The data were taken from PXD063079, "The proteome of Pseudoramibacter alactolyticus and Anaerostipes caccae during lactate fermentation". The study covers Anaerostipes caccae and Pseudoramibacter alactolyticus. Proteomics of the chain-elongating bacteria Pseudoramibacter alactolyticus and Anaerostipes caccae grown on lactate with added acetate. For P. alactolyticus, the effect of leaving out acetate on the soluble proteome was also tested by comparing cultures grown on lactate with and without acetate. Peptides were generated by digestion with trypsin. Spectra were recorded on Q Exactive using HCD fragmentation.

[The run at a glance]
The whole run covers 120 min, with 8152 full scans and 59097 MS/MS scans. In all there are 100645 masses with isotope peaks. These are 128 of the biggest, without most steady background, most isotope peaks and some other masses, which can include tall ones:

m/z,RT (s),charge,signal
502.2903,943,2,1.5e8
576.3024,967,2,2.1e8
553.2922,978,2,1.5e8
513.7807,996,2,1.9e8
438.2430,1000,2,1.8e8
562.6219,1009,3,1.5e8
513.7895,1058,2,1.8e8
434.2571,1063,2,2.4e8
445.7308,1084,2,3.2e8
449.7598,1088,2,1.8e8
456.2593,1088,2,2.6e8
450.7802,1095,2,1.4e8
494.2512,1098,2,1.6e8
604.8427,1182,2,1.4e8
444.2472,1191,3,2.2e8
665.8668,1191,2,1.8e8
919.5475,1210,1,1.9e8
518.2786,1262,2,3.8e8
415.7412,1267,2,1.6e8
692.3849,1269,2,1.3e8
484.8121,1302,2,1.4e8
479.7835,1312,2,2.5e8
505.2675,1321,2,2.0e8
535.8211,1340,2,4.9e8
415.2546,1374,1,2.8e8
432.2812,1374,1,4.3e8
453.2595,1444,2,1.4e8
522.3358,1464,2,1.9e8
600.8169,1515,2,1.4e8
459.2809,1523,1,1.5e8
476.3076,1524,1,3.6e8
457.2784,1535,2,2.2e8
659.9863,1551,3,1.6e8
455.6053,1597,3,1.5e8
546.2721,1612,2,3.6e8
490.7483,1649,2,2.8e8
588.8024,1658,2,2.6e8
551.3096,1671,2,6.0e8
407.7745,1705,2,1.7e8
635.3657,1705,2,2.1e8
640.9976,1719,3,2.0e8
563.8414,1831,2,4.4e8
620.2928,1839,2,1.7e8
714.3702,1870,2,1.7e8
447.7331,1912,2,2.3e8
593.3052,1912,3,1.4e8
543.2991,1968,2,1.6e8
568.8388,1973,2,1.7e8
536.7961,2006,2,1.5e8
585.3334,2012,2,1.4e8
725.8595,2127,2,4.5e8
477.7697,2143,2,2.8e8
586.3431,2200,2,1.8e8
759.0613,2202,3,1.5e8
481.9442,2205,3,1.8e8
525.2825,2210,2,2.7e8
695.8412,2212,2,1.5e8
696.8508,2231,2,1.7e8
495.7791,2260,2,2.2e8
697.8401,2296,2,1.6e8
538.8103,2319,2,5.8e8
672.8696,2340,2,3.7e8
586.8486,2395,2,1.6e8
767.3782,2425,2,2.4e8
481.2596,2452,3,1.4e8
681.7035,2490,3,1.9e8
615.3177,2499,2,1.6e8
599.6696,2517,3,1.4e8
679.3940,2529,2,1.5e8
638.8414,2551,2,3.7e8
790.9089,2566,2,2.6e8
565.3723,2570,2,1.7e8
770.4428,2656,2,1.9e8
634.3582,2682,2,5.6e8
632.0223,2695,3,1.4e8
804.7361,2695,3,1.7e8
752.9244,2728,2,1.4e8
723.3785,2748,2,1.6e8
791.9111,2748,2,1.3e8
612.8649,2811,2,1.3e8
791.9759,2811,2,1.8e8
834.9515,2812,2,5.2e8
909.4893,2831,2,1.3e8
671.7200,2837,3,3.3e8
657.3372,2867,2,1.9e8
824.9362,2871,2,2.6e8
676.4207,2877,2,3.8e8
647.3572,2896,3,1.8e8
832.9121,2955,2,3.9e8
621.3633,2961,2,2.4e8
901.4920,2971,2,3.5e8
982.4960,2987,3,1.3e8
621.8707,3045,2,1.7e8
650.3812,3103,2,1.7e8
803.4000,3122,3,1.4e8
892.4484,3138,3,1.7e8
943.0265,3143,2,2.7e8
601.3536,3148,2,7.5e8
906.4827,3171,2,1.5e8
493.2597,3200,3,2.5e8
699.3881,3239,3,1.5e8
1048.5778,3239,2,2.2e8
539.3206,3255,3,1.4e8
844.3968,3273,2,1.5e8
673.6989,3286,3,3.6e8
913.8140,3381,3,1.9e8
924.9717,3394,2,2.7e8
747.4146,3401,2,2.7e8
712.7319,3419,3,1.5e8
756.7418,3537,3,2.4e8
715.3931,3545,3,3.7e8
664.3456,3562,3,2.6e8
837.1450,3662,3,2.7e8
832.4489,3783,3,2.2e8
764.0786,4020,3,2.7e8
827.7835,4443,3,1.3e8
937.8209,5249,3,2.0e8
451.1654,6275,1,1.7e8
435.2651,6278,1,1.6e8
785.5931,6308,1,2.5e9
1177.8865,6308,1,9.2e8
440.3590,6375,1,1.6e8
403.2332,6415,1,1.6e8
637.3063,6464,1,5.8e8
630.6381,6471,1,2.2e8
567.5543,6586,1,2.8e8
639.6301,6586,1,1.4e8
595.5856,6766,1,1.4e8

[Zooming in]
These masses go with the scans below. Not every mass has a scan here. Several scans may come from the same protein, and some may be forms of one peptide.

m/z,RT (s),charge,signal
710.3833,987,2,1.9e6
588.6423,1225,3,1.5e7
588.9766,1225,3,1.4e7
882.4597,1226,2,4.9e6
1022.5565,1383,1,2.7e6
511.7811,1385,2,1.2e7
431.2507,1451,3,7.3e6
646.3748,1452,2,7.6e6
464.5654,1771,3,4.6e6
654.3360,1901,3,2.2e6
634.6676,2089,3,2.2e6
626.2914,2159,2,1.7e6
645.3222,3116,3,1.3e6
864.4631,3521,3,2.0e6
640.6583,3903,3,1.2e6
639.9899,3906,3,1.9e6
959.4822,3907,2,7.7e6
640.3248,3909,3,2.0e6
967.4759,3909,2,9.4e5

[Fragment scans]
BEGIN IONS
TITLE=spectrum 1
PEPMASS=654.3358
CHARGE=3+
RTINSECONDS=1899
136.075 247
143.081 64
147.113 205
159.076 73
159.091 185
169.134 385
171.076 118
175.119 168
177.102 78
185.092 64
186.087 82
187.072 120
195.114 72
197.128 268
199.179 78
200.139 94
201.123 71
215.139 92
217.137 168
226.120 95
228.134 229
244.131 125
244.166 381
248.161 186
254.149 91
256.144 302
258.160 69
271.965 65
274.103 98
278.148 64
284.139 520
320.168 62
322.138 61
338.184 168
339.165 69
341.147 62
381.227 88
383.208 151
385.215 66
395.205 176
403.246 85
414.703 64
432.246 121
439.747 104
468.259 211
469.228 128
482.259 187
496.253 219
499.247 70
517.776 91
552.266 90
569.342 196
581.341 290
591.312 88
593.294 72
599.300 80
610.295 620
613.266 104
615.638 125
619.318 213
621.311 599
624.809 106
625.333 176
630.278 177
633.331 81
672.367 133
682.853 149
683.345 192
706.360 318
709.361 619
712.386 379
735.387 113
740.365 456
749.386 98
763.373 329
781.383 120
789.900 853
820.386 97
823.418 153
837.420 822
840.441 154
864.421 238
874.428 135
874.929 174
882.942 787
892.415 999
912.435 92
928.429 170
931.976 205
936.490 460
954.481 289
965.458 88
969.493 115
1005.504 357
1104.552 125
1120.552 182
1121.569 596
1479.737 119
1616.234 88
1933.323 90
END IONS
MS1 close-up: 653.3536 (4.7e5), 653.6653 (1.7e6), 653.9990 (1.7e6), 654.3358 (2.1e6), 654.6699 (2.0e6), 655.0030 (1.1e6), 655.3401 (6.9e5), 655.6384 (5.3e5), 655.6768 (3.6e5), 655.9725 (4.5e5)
Candidate sequences:
* VPWVDDKGQVQVNTGYR 0.99
Peak identities: 175.119 is y1, 338.184 is y2, 395.205 is y3, 496.253 is y4, 610.295 is y5, 709.361 is y6, 837.420 is y7, 936.490 is y8, 1121.569 is y10, 625.333 is y11^2, 682.853 is y12^2, 1479.737 is y13, 740.365 is y13^2, 789.900 is y14^2, 882.942 is y15^2, 621.311 is y16^3, 197.128 is b2, 383.208 is b3, 820.386 is y7-NH3, 1104.552 is y10-NH3, 781.383 is y14-NH3^2, 874.428 is y15-NH3^2, 169.134 is a2, 159.076 is TG internal, 186.087 is GQ internal, 200.139 is QV-CO internal, 228.134 is QV internal, 244.131 is DK internal, 256.144 is PW-CO internal, 284.139 is PW internal, 322.138 is TGY internal, 613.266 is PWVDD internal, 136.075 is Imm-Y, 159.091 is Imm-W, 874.929 is y15-NH3^2 13C

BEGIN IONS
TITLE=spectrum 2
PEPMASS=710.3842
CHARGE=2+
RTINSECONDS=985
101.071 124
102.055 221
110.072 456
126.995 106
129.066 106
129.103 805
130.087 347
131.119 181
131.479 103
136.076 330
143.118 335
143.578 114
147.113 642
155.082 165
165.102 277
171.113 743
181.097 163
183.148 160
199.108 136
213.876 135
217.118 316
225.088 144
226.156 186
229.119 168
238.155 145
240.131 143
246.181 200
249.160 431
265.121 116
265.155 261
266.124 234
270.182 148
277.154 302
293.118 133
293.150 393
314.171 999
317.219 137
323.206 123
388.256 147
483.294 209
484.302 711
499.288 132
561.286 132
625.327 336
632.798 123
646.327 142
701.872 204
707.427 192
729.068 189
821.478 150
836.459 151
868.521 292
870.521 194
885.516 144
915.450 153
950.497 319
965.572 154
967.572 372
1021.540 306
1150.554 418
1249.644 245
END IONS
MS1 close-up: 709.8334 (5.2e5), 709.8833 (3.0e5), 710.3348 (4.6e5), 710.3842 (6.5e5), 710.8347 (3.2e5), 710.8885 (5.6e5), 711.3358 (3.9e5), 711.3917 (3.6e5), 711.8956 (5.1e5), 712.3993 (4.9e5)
Candidate sequences:
* AVVEANEEKFRK 0.99
Peak identities: 147.113 is y1, 707.427 is y5, 836.459 is y6, 950.497 is y7, 1021.540 is y8, 1249.644 is y10, 625.327 is y10^2, 171.113 is b2, 270.182 is b3, 129.103 is y1-H2O, 130.087 is y1-NH3, 143.118 is a2, 701.872 is p-NH3^2, 102.055 is Imm-E

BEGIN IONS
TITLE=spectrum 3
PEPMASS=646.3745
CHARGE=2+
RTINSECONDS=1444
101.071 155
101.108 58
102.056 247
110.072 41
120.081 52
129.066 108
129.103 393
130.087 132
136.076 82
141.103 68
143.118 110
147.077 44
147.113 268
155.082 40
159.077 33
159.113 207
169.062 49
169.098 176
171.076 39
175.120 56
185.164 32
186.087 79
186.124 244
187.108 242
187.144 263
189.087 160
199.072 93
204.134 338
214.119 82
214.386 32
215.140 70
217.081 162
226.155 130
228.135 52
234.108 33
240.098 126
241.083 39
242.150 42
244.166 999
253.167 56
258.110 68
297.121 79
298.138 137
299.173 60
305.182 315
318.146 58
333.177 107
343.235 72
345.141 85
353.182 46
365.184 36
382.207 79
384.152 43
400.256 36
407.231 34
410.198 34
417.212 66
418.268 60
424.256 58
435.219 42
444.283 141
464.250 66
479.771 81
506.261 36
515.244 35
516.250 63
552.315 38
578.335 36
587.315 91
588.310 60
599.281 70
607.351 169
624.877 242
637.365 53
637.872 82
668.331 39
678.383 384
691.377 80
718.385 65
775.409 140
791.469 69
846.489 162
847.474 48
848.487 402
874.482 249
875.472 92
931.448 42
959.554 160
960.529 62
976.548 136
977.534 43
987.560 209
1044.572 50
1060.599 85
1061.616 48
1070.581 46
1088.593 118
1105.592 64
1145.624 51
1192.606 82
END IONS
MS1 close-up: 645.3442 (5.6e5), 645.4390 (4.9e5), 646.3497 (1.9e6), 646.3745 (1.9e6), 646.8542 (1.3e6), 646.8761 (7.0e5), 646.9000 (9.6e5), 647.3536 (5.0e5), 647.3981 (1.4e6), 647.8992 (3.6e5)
Candidate sequences:
* IRGVYEGVLTGK 0.99
Peak identities: 147.113 is y1, 204.134 is y2, 305.182 is y3, 418.268 is y4, 718.385 is b6, 775.409 is b7, 874.482 is b8, 987.560 is b9, 1088.593 is b10, 1145.624 is b11, 129.103 is y1-H2O, 130.087 is y1-NH3, 186.124 is y2-H2O, 187.108 is y2-NH3, 400.256 is y4-H2O, 253.167 is b2-NH3, 1070.581 is b10-H2O, 846.489 is a8, 637.365 is p-H2O^2, 101.108 is Imm-K, 102.056 is Imm-E, 136.076 is Imm-Y, 637.872 is p-H2O^2 13C
Further peaks fit a co-eluting peptide: VSEQGIAYTVPK/2 at m/z 646.35, with 244.166 is y2, 343.235 is y3, 444.283 is y4, 678.383 is y6, 791.469 is y7, 848.487 is y8, 976.548 is y9, 1105.592 is y10

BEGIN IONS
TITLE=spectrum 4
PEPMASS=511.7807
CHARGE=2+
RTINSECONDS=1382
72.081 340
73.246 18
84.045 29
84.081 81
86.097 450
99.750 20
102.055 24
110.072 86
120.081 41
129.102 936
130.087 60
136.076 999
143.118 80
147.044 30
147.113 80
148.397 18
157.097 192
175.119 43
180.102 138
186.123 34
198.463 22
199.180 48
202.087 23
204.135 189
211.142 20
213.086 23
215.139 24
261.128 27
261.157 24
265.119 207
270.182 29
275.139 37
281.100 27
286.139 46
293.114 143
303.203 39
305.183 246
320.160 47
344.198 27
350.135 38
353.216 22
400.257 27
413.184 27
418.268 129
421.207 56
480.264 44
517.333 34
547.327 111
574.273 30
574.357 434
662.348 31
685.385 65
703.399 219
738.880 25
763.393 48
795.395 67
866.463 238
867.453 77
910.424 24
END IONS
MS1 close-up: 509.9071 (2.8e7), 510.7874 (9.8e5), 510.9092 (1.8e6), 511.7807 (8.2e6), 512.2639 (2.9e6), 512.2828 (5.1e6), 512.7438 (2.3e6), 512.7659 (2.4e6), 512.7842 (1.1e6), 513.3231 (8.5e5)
Relative to scan 3, this peptide measures about 269.19 Da lighter. The peaks in common include scan 3's y1, y2, y3 and y4.
Candidate sequences:
* GVYEGVLTGK 0.99
Peak identities: 147.113 is y1, 204.135 is y2, 305.183 is y3, 418.268 is y4, 517.333 is y5, 574.357 is y6, 703.399 is y7, 866.463 is y8, 157.097 is b2, 320.160 is b3, 130.087 is y1-NH3, 186.123 is y2-H2O, 400.257 is y4-H2O, 685.385 is y7-H2O, 129.102 is a2, 215.139 is LT internal, 265.119 is YE-CO internal, 270.182 is GVL internal, 286.139 is EGV internal, 293.114 is YE internal, 350.135 is YEG internal, 72.081 is Imm-V, 84.045 is Imm-E-H2O, 84.081 is Imm-K-NH3, 86.097 is Imm-L/I, 102.055 is Imm-E, 136.076 is Imm-Y

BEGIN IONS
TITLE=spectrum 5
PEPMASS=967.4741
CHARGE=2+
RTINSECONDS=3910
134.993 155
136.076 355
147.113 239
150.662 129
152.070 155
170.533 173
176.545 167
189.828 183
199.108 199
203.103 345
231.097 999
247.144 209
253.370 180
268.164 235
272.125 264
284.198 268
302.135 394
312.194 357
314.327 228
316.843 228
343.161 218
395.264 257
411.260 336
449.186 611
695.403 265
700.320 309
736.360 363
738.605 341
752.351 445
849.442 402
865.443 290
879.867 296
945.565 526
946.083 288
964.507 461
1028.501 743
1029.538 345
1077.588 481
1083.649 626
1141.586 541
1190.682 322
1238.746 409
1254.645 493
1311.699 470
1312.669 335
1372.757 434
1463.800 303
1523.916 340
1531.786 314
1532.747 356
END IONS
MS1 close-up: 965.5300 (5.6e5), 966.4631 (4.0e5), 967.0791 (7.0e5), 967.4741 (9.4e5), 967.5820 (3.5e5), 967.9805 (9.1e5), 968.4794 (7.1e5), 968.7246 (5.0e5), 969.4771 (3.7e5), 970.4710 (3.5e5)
Candidate sequences:
* TEATGYGLLYLTDEM(ox)LK 0.90
Peak identities: 147.113 is y1, 752.351 is y6, 865.443 is y7, 1028.501 is y8, 1141.586 is y9, 1311.699 is y11, 1531.786 is y13, 231.097 is b2, 302.135 is b3, 964.507 is y8-CH4SO, 1077.588 is y9-CH4SO, 203.103 is a2, 284.198 is GLL internal, 136.076 is Imm-Y

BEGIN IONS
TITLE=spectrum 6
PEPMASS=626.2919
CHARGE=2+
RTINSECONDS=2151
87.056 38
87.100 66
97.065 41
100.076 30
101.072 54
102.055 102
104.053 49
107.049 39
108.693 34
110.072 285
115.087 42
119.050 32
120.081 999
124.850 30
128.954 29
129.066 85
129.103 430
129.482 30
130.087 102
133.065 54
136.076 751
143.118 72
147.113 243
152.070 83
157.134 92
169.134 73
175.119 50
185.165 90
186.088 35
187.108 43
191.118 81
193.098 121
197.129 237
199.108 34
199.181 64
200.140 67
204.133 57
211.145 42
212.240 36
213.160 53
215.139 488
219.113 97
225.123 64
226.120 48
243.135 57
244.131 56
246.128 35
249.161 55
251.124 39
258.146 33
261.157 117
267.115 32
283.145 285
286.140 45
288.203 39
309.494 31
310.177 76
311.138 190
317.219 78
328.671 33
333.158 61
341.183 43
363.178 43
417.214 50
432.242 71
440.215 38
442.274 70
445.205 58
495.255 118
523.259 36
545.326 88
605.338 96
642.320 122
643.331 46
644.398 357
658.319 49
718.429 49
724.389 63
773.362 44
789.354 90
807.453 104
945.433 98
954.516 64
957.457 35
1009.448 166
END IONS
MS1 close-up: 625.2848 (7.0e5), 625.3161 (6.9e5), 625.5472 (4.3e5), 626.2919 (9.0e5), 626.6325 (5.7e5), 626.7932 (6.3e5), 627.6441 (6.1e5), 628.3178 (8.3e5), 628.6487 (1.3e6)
Candidate sequences:
* EIGYM(ox)FGQYK 0.99
Peak identities: 147.113 is y1, 310.177 is y2, 495.255 is y4, 642.320 is y5, 789.354 is y6, 1009.448 is y8, 243.135 is b2, 129.103 is y1-H2O, 130.087 is y1-NH3, 225.123 is b2-H2O, 445.205 is b4-H2O, 102.055 is a1, 215.139 is a2, 333.158 is FGQ internal, 101.072 is Imm-Q, 104.053 is Imm-M, 120.081 is Imm-F, 136.076 is Imm-Y

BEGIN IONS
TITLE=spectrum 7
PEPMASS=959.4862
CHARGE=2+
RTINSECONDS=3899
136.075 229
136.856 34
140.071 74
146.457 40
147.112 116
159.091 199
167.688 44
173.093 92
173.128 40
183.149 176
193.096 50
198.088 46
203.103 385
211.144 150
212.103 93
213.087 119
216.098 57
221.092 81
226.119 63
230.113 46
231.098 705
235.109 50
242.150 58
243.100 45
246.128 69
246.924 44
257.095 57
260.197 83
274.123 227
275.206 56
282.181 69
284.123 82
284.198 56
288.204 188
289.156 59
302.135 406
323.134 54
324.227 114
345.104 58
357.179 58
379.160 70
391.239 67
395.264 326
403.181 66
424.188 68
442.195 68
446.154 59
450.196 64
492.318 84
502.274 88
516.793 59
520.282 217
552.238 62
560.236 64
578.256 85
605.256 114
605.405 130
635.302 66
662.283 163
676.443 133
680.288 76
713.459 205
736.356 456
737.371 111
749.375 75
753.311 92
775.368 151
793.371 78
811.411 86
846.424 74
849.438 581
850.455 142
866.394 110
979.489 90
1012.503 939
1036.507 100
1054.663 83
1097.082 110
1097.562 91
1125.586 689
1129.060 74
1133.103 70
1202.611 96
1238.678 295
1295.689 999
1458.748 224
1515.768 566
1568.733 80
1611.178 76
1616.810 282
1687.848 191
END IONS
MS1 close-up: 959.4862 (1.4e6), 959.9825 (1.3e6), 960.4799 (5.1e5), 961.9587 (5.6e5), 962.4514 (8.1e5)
Against scan 5, the neutral mass is about 15.98 Da lighter. The peaks in common include scan 5's b2, b3 and y1. Shifted by that mass: scan 5's y8 to 1012.503, y9 to 1125.586.
Candidate sequences:
* TEATGYGLLYLTDEMLK 0.99
Peak identities: 147.112 is y1, 260.197 is y2, 391.239 is y3, 520.282 is y4, 635.302 is y5, 736.356 is y6, 849.438 is y7, 1012.503 is y8, 1125.586 is y9, 1238.678 is y10, 1295.689 is y11, 1458.748 is y12, 1515.768 is y13, 1616.810 is y14, 1687.848 is y15, 231.098 is b2, 302.135 is b3, 403.181 is b4, 680.288 is b7, 793.371 is b8, 502.274 is y4-H2O, 749.375 is y13-H2O^2, 213.087 is b2-H2O, 284.123 is b3-H2O, 442.195 is b5-H2O, 605.256 is b6-H2O, 662.283 is b7-H2O, 775.368 is b8-H2O, 203.103 is a2, 173.093 is AT internal, 193.096 is GY-CO internal, 212.103 is ATG-H2O internal, 221.092 is GY internal, 230.113 is ATG internal, 284.198 is GLL internal, 379.160 is TGYG internal, 136.075 is Imm-Y

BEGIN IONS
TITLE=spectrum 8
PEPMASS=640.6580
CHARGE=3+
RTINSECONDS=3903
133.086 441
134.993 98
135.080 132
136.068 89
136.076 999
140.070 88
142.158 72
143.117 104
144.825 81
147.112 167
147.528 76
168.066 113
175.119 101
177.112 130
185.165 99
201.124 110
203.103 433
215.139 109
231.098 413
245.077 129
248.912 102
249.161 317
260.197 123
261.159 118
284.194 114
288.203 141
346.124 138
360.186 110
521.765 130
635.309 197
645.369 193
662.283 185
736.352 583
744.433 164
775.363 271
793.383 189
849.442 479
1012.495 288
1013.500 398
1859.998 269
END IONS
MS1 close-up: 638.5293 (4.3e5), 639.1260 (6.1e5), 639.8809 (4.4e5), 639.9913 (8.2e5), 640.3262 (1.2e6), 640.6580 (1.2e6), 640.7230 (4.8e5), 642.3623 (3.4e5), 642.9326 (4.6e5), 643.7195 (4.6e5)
Candidate sequences:
* TEATGYGLLYLTDEMLK via the M+2 peak 0.99
Peak identities: 147.112 is y1, 260.197 is y2, 635.309 is y5, 736.352 is y6, 849.442 is y7, 1012.495 is y8, 231.098 is b2, 793.383 is b8, 662.283 is b7-H2O, 775.363 is b8-H2O, 203.103 is a2, 215.139 is LT internal, 245.077 is DE internal, 346.124 is TDE internal, 136.076 is Imm-Y, 1013.500 is y8 13C

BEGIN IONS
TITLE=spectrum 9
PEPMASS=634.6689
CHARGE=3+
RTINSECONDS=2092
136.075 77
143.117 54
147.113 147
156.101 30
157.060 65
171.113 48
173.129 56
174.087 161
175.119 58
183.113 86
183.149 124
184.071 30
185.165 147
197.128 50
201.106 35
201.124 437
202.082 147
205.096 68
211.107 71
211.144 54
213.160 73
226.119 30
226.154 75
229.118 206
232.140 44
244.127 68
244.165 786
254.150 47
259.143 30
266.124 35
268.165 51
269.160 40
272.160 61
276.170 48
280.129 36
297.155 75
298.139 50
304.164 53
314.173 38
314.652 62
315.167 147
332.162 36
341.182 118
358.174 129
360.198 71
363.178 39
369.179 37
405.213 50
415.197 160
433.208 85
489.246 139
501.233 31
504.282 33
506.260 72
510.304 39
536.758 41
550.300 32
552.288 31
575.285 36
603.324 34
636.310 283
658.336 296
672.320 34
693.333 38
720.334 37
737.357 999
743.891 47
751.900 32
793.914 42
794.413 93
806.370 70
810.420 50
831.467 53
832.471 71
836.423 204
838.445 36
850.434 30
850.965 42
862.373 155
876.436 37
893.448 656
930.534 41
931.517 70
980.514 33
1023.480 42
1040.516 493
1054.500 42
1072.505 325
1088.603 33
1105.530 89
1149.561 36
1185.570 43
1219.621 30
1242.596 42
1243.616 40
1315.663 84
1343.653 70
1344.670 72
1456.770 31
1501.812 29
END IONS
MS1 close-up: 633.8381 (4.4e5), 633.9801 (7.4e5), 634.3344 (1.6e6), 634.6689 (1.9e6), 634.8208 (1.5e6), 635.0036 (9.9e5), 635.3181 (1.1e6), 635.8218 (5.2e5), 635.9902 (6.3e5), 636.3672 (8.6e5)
Candidate sequences:
* NSLTGLPIGGGKGGADFDPK via the M+1 peak 0.90
Peak identities: 147.113 is y1, 244.165 is y2, 506.260 is y4, 806.370 is y8, 1105.530 is y12, 1315.663 is y14, 658.336 is y14^2, 793.914 is y17^2, 202.082 is b2, 315.167 is b3, 226.154 is y2-H2O, 341.182 is y3-H2O, 184.071 is b2-H2O, 297.155 is b3-H2O, 298.139 is b3-NH3, 174.087 is a2, 254.150 is LTG-H2O internal, 268.165 is GLP internal, 272.160 is LTG internal, 510.304 is PIGGGK internal, 794.413 is y17^2 13C

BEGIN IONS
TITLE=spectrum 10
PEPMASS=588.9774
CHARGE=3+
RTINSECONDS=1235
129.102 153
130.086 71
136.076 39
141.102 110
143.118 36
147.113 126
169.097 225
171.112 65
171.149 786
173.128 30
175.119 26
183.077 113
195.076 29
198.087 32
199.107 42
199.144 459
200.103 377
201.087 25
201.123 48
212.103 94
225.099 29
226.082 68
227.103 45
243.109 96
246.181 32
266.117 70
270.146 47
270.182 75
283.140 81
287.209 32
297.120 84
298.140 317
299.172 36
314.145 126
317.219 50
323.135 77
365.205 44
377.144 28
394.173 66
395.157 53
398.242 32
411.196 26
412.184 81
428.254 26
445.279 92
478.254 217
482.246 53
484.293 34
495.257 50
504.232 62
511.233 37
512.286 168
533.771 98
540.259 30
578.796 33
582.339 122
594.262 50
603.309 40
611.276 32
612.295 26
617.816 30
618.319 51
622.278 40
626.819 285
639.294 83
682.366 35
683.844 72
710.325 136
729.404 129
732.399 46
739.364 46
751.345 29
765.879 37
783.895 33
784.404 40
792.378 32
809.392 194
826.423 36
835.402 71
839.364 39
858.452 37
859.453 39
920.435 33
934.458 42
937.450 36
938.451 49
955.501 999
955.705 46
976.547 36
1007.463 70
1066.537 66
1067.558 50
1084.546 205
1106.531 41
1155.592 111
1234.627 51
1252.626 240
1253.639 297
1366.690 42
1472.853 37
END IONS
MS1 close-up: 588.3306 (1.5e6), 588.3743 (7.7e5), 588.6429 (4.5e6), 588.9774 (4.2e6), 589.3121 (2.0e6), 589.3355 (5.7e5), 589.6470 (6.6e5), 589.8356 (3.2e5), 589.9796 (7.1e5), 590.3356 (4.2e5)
Candidate sequences:
* VVAQNPAEPEFHQAVK via the M+1 peak 0.99
Peak identities: 147.113 is y1, 246.181 is y2, 317.219 is y3, 445.279 is y4, 582.339 is y5, 729.404 is y6, 365.205 is y6^2, 858.452 is y7, 955.501 is y8, 478.254 is y8^2, 1084.546 is y9, 1155.592 is y10, 1252.626 is y11, 626.819 is y11^2, 1366.690 is y12, 683.844 is y12^2, 199.144 is b2, 270.182 is b3, 398.242 is b4, 512.286 is b5, 809.392 is b15^2, 129.102 is y1-H2O, 130.086 is y1-NH3, 428.254 is y4-NH3, 1066.537 is y9-H2O, 533.771 is y9-H2O^2, 1234.627 is y11-H2O, 617.816 is y11-H2O^2, 739.364 is y13-NH3^2, 495.257 is b5-NH3, 792.378 is b8-NH3, 751.345 is b14-NH3^2, 171.149 is a2, 141.102 is PA-CO internal, 143.118 is VA-CO internal, 169.097 is PA internal, 171.112 is VA internal, 183.077 is AE-H2O internal, 199.107 is EP-CO internal, 200.103 is AQ internal, 201.087 is AE internal, 212.103 is NP internal, 227.103 is EP internal, 243.109 is QN internal, 283.140 is NPA internal, 298.140 is PAE internal, 299.172 is VAQ internal, 314.145 is AQN internal, 412.184 is NPAE internal, 511.233 is PEFH internal, 639.294 is PEFHQ internal, 710.325 is PEFHQA internal, 618.319 is y11-H2O^2 13C, 859.453 is y7 13C, 1253.639 is y11 13C

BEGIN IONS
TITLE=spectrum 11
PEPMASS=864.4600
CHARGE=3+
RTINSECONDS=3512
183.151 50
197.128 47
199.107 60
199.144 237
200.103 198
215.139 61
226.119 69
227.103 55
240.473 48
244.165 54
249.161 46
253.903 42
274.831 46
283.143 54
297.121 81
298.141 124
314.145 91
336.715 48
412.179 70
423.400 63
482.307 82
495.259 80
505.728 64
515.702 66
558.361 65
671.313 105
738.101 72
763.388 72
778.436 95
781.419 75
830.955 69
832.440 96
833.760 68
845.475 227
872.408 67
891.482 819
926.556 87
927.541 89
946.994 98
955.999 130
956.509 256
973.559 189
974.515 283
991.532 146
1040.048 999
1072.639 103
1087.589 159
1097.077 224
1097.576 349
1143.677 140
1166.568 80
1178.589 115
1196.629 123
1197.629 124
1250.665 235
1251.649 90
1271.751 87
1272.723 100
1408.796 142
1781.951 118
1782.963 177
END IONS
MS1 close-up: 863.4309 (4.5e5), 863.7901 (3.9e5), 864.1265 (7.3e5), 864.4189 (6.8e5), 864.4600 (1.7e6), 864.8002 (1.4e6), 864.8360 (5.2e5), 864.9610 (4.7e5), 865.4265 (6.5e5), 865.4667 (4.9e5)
Candidate sequences:
* VVAQNPAEPEFHQAVKEVLESLR via the M+1 peak 0.98
Peak identities: 845.475 is y7, 973.559 is y8, 1072.639 is y9, 1143.677 is y10, 1271.751 is y11, 1408.796 is y12, 778.436 is y13^2, 1781.951 is y15, 891.482 is y15^2, 955.999 is y16^2, 991.532 is y17^2, 1040.048 is y18^2, 1097.077 is y19^2, 1196.629 is y21^2, 199.144 is b2, 946.994 is y16-H2O^2, 495.259 is b5-NH3, 199.107 is EP-CO internal, 200.103 is AQ internal, 227.103 is EP internal, 283.143 is NPA internal, 298.141 is PAE internal, 314.145 is AQN internal, 956.509 is y16^2 13C, 1097.576 is y19^2 13C, 1782.963 is y15 13C

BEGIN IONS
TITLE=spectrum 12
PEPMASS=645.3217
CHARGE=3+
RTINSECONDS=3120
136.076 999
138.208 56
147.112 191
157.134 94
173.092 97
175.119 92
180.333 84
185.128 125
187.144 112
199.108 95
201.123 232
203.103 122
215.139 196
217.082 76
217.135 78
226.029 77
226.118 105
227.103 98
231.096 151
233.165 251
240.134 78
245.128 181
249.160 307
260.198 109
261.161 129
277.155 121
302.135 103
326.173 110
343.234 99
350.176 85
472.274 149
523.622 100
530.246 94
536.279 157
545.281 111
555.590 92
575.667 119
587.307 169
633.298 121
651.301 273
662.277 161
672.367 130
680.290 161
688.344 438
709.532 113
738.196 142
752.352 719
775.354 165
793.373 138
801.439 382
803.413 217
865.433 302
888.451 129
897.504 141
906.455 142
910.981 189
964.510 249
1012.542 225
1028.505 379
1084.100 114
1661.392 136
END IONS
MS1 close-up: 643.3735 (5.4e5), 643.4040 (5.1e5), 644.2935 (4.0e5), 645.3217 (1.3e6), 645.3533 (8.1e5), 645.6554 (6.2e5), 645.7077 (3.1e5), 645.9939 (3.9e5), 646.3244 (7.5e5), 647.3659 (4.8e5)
Same neutral mass as scan 5, in a different charge state, but 13 min earlier. The peaks in common include scan 5's b2, b3, y1, y6, y7 and y8.
Candidate sequences:
* TEATGYGLLYLTDEM(ox)LK 0.99
Peak identities: 147.112 is y1, 260.198 is y2, 536.279 is y4, 651.301 is y5, 752.352 is y6, 865.433 is y7, 1028.505 is y8, 231.096 is b2, 302.135 is b3, 680.290 is b7, 793.373 is b8, 906.455 is b9, 343.234 is y3-CH4SO, 472.274 is y4-CH4SO, 587.307 is y5-CH4SO, 633.298 is y5-H2O, 801.439 is y7-CH4SO, 662.277 is b7-H2O, 775.354 is b8-H2O, 888.451 is b9-H2O, 203.103 is a2, 173.092 is AT internal, 187.144 is LT-CO internal, 215.139 is LT internal, 217.082 is TD internal, 249.160 is LY-CO internal, 277.155 is LY internal, 136.076 is Imm-Y

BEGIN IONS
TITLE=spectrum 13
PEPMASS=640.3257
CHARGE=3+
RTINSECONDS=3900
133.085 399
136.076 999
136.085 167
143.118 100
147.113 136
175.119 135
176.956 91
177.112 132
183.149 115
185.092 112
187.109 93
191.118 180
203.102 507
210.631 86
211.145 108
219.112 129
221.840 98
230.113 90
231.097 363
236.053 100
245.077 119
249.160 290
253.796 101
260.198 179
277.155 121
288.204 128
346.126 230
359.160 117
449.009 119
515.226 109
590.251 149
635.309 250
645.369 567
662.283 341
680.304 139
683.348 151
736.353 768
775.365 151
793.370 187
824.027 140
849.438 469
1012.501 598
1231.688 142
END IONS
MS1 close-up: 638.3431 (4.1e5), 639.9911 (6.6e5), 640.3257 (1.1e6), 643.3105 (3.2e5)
Candidate sequences:
* TEATGYGLLYLTDEMLK via the M+1 peak 0.99
Peak identities: 147.113 is y1, 260.198 is y2, 635.309 is y5, 736.353 is y6, 849.438 is y7, 1012.501 is y8, 231.097 is b2, 793.370 is b8, 662.283 is b7-H2O, 775.365 is b8-H2O, 203.102 is a2, 230.113 is ATG internal, 245.077 is DE internal, 249.160 is LY-CO internal, 277.155 is LY internal, 346.126 is TDE internal, 136.076 is Imm-Y

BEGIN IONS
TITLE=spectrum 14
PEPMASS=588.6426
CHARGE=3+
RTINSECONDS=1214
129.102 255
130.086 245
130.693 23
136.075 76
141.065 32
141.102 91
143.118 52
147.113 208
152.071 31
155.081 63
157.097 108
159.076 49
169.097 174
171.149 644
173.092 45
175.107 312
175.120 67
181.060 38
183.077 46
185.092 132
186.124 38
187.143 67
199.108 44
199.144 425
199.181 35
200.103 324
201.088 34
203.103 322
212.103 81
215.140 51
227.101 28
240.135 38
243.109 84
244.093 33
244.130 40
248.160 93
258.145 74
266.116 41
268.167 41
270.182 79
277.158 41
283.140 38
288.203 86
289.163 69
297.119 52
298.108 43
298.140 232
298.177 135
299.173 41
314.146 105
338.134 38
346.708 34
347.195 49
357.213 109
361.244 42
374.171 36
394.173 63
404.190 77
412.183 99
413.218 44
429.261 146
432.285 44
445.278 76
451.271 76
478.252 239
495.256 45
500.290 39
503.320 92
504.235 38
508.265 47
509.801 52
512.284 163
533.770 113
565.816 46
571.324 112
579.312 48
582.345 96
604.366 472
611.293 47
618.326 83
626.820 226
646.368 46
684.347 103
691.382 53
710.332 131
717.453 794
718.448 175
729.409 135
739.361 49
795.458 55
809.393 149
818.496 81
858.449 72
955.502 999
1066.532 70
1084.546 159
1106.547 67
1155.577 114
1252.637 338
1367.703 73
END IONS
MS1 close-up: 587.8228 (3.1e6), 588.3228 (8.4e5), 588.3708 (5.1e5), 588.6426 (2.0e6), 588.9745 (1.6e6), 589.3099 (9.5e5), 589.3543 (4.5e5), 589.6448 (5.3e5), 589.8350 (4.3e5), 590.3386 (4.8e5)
Candidate sequences:
* VVAQNPAEPEFHQAVK 0.99
Peak identities: 147.113 is y1, 445.278 is y4, 729.409 is y6, 858.449 is y7, 955.502 is y8, 478.252 is y8^2, 1084.546 is y9, 1155.577 is y10, 1252.637 is y11, 626.820 is y11^2, 199.144 is b2, 270.182 is b3, 512.284 is b5, 129.102 is y1-H2O, 130.086 is y1-NH3, 1066.532 is y9-H2O, 533.770 is y9-H2O^2, 739.361 is y13-NH3^2, 495.256 is b5-NH3, 171.149 is a2, 283.140 is NPA internal, 298.140 is PAE internal, 299.173 is VAQ internal, 314.146 is AQN internal, 374.171 is PEF internal, 412.183 is NPAE internal, 413.218 is VAQN internal, 710.332 is PEFHQA internal

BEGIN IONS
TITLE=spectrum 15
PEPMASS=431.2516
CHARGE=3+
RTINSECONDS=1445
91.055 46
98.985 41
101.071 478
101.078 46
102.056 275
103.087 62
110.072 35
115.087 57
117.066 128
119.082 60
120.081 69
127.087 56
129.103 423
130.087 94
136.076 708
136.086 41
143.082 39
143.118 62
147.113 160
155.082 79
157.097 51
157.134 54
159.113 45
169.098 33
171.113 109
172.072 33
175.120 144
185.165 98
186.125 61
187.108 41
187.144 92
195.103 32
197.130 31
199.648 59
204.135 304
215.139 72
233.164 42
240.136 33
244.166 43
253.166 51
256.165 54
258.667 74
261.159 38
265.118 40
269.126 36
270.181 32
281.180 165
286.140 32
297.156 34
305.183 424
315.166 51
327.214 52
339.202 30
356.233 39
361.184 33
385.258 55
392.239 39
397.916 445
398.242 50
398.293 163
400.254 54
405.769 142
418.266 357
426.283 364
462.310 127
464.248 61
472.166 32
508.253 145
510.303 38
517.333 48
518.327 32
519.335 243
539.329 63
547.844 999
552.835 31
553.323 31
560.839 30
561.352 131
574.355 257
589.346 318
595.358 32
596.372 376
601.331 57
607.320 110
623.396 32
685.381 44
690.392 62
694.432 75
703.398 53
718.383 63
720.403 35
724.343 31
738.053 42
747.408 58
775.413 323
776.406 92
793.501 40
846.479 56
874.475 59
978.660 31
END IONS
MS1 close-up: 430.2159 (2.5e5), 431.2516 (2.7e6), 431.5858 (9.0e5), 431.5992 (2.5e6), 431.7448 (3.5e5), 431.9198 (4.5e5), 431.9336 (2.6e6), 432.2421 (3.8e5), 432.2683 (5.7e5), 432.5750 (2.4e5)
The same neutral mass as scan 3, in a different charge state and at about the same time. The peaks in common include that scan's b6, b7, b8, y1, y2, y3 and y4.
Candidate sequences:
* IRGVYEGVLTGK 0.99
Peak identities: 147.113 is y1, 204.135 is y2, 305.183 is y3, 418.266 is y4, 517.333 is y5, 574.355 is y6, 703.398 is y7, 327.214 is b3, 426.283 is b4, 589.346 is b5, 718.383 is b6, 775.413 is b7, 874.475 is b8, 129.103 is y1-H2O, 130.087 is y1-NH3, 186.125 is y2-H2O, 187.108 is y2-NH3, 400.254 is y4-H2O, 685.381 is y7-H2O, 253.166 is b2-NH3, 127.087 is b2-NH3^2, 561.352 is a5, 690.392 is a6, 846.479 is a8, 270.181 is GVL internal, 286.140 is EGV internal, 102.056 is Imm-E, 136.076 is Imm-Y

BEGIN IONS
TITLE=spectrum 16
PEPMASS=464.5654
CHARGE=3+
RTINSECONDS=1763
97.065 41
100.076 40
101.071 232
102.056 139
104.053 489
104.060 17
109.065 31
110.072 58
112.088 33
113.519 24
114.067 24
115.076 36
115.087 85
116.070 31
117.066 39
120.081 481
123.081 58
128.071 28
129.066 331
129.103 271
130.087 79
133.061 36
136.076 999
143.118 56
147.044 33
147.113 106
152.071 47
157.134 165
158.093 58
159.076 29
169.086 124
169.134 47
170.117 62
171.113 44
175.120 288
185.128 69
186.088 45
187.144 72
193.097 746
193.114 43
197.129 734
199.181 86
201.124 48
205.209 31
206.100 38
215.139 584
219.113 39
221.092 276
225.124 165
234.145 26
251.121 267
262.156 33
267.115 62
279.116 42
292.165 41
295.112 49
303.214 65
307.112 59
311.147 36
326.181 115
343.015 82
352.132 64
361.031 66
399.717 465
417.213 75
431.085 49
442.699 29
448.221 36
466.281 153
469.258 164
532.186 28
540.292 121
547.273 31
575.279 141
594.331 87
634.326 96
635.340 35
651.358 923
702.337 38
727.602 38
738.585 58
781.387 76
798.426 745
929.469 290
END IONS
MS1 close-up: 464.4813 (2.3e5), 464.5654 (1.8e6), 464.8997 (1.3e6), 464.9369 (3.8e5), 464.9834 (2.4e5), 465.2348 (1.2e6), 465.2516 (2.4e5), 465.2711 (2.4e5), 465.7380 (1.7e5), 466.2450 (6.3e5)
Candidate sequences:
* EIGYMFGQYKR 0.99
Peak identities: 175.120 is y1, 303.214 is y2, 466.281 is y3, 594.331 is y4, 651.358 is y5, 326.181 is y5^2, 798.426 is y6, 399.717 is y6^2, 929.469 is y7, 575.279 is y9^2, 158.093 is y1-NH3, 634.326 is y5-NH3, 225.124 is b2-H2O, 102.056 is a1, 215.139 is a2, 143.118 is IG-CO internal, 171.113 is IG internal, 186.088 is GQ internal, 193.097 is GY-CO internal, 221.092 is GY internal, 251.121 is MF-CO internal, 267.115 is YM-CO internal, 279.116 is MF internal, 292.165 is YK internal, 295.112 is YM internal, 352.132 is GYM internal, 101.071 is Imm-Q, 104.053 is Imm-M, 112.088 is Imm-R-NH3, 120.081 is Imm-F, 136.076 is Imm-Y

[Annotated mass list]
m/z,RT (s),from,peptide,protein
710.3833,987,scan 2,AVVEANEEKFRK,Glutamate dehydrogenase (B0MHT7)
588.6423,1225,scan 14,VVAQNPAEPEFHQAVK,Glutamate dehydrogenase (B0MHT7)
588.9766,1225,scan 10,VVAQNPAEPEFHQAVK via the M+1 peak,Glutamate dehydrogenase (B0MHT7)
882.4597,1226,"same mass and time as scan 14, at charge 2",VVAQNPAEPEFHQAVK,Glutamate dehydrogenase (B0MHT7)
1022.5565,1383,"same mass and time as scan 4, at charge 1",GVYEGVLTGK,Glutamate dehydrogenase (B0MHT7)
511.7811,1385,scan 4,GVYEGVLTGK,Glutamate dehydrogenase (B0MHT7)
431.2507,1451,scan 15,IRGVYEGVLTGK,Glutamate dehydrogenase (B0MHT7)
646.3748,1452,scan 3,IRGVYEGVLTGK,Glutamate dehydrogenase (B0MHT7)
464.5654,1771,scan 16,EIGYMFGQYKR,Glutamate dehydrogenase (B0MHT7)
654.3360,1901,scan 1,VPWVDDKGQVQVNTGYR,Glutamate dehydrogenase (B0MHT7)
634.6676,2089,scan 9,NSLTGLPIGGGKGGADFDPK via the M+1 peak,Glutamate dehydrogenase (B0MHT7)
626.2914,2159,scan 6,EIGYM(ox)FGQYK,Glutamate dehydrogenase (B0MHT7)
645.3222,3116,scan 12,TEATGYGLLYLTDEM(ox)LK,Glutamate dehydrogenase (B0MHT7)
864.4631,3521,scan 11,VVAQNPAEPEFHQAVKEVLESLR via the M+1 peak,Glutamate dehydrogenase (B0MHT7)
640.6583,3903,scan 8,TEATGYGLLYLTDEMLK via the M+2 peak,Glutamate dehydrogenase (B0MHT7)
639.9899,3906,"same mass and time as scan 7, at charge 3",TEATGYGLLYLTDEMLK,Glutamate dehydrogenase (B0MHT7)
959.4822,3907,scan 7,TEATGYGLLYLTDEMLK,Glutamate dehydrogenase (B0MHT7)
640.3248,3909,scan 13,TEATGYGLLYLTDEMLK via the M+1 peak,Glutamate dehydrogenase (B0MHT7)
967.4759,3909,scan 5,TEATGYGLLYLTDEM(ox)LK,Glutamate dehydrogenase (B0MHT7)

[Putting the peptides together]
- Scans 1, 2, 3, 4, 5, 6, 7, 8, 9, 10, 11, 12, 13, 14, 15 and 16: 10 peptides of Glutamate dehydrogenase (ANACAC_03049, B0MHT7, Anaerostipes caccae). These scans cover residues 32-66, 84-100, 136-155, 194-216 and 227-243 of its 465 residues.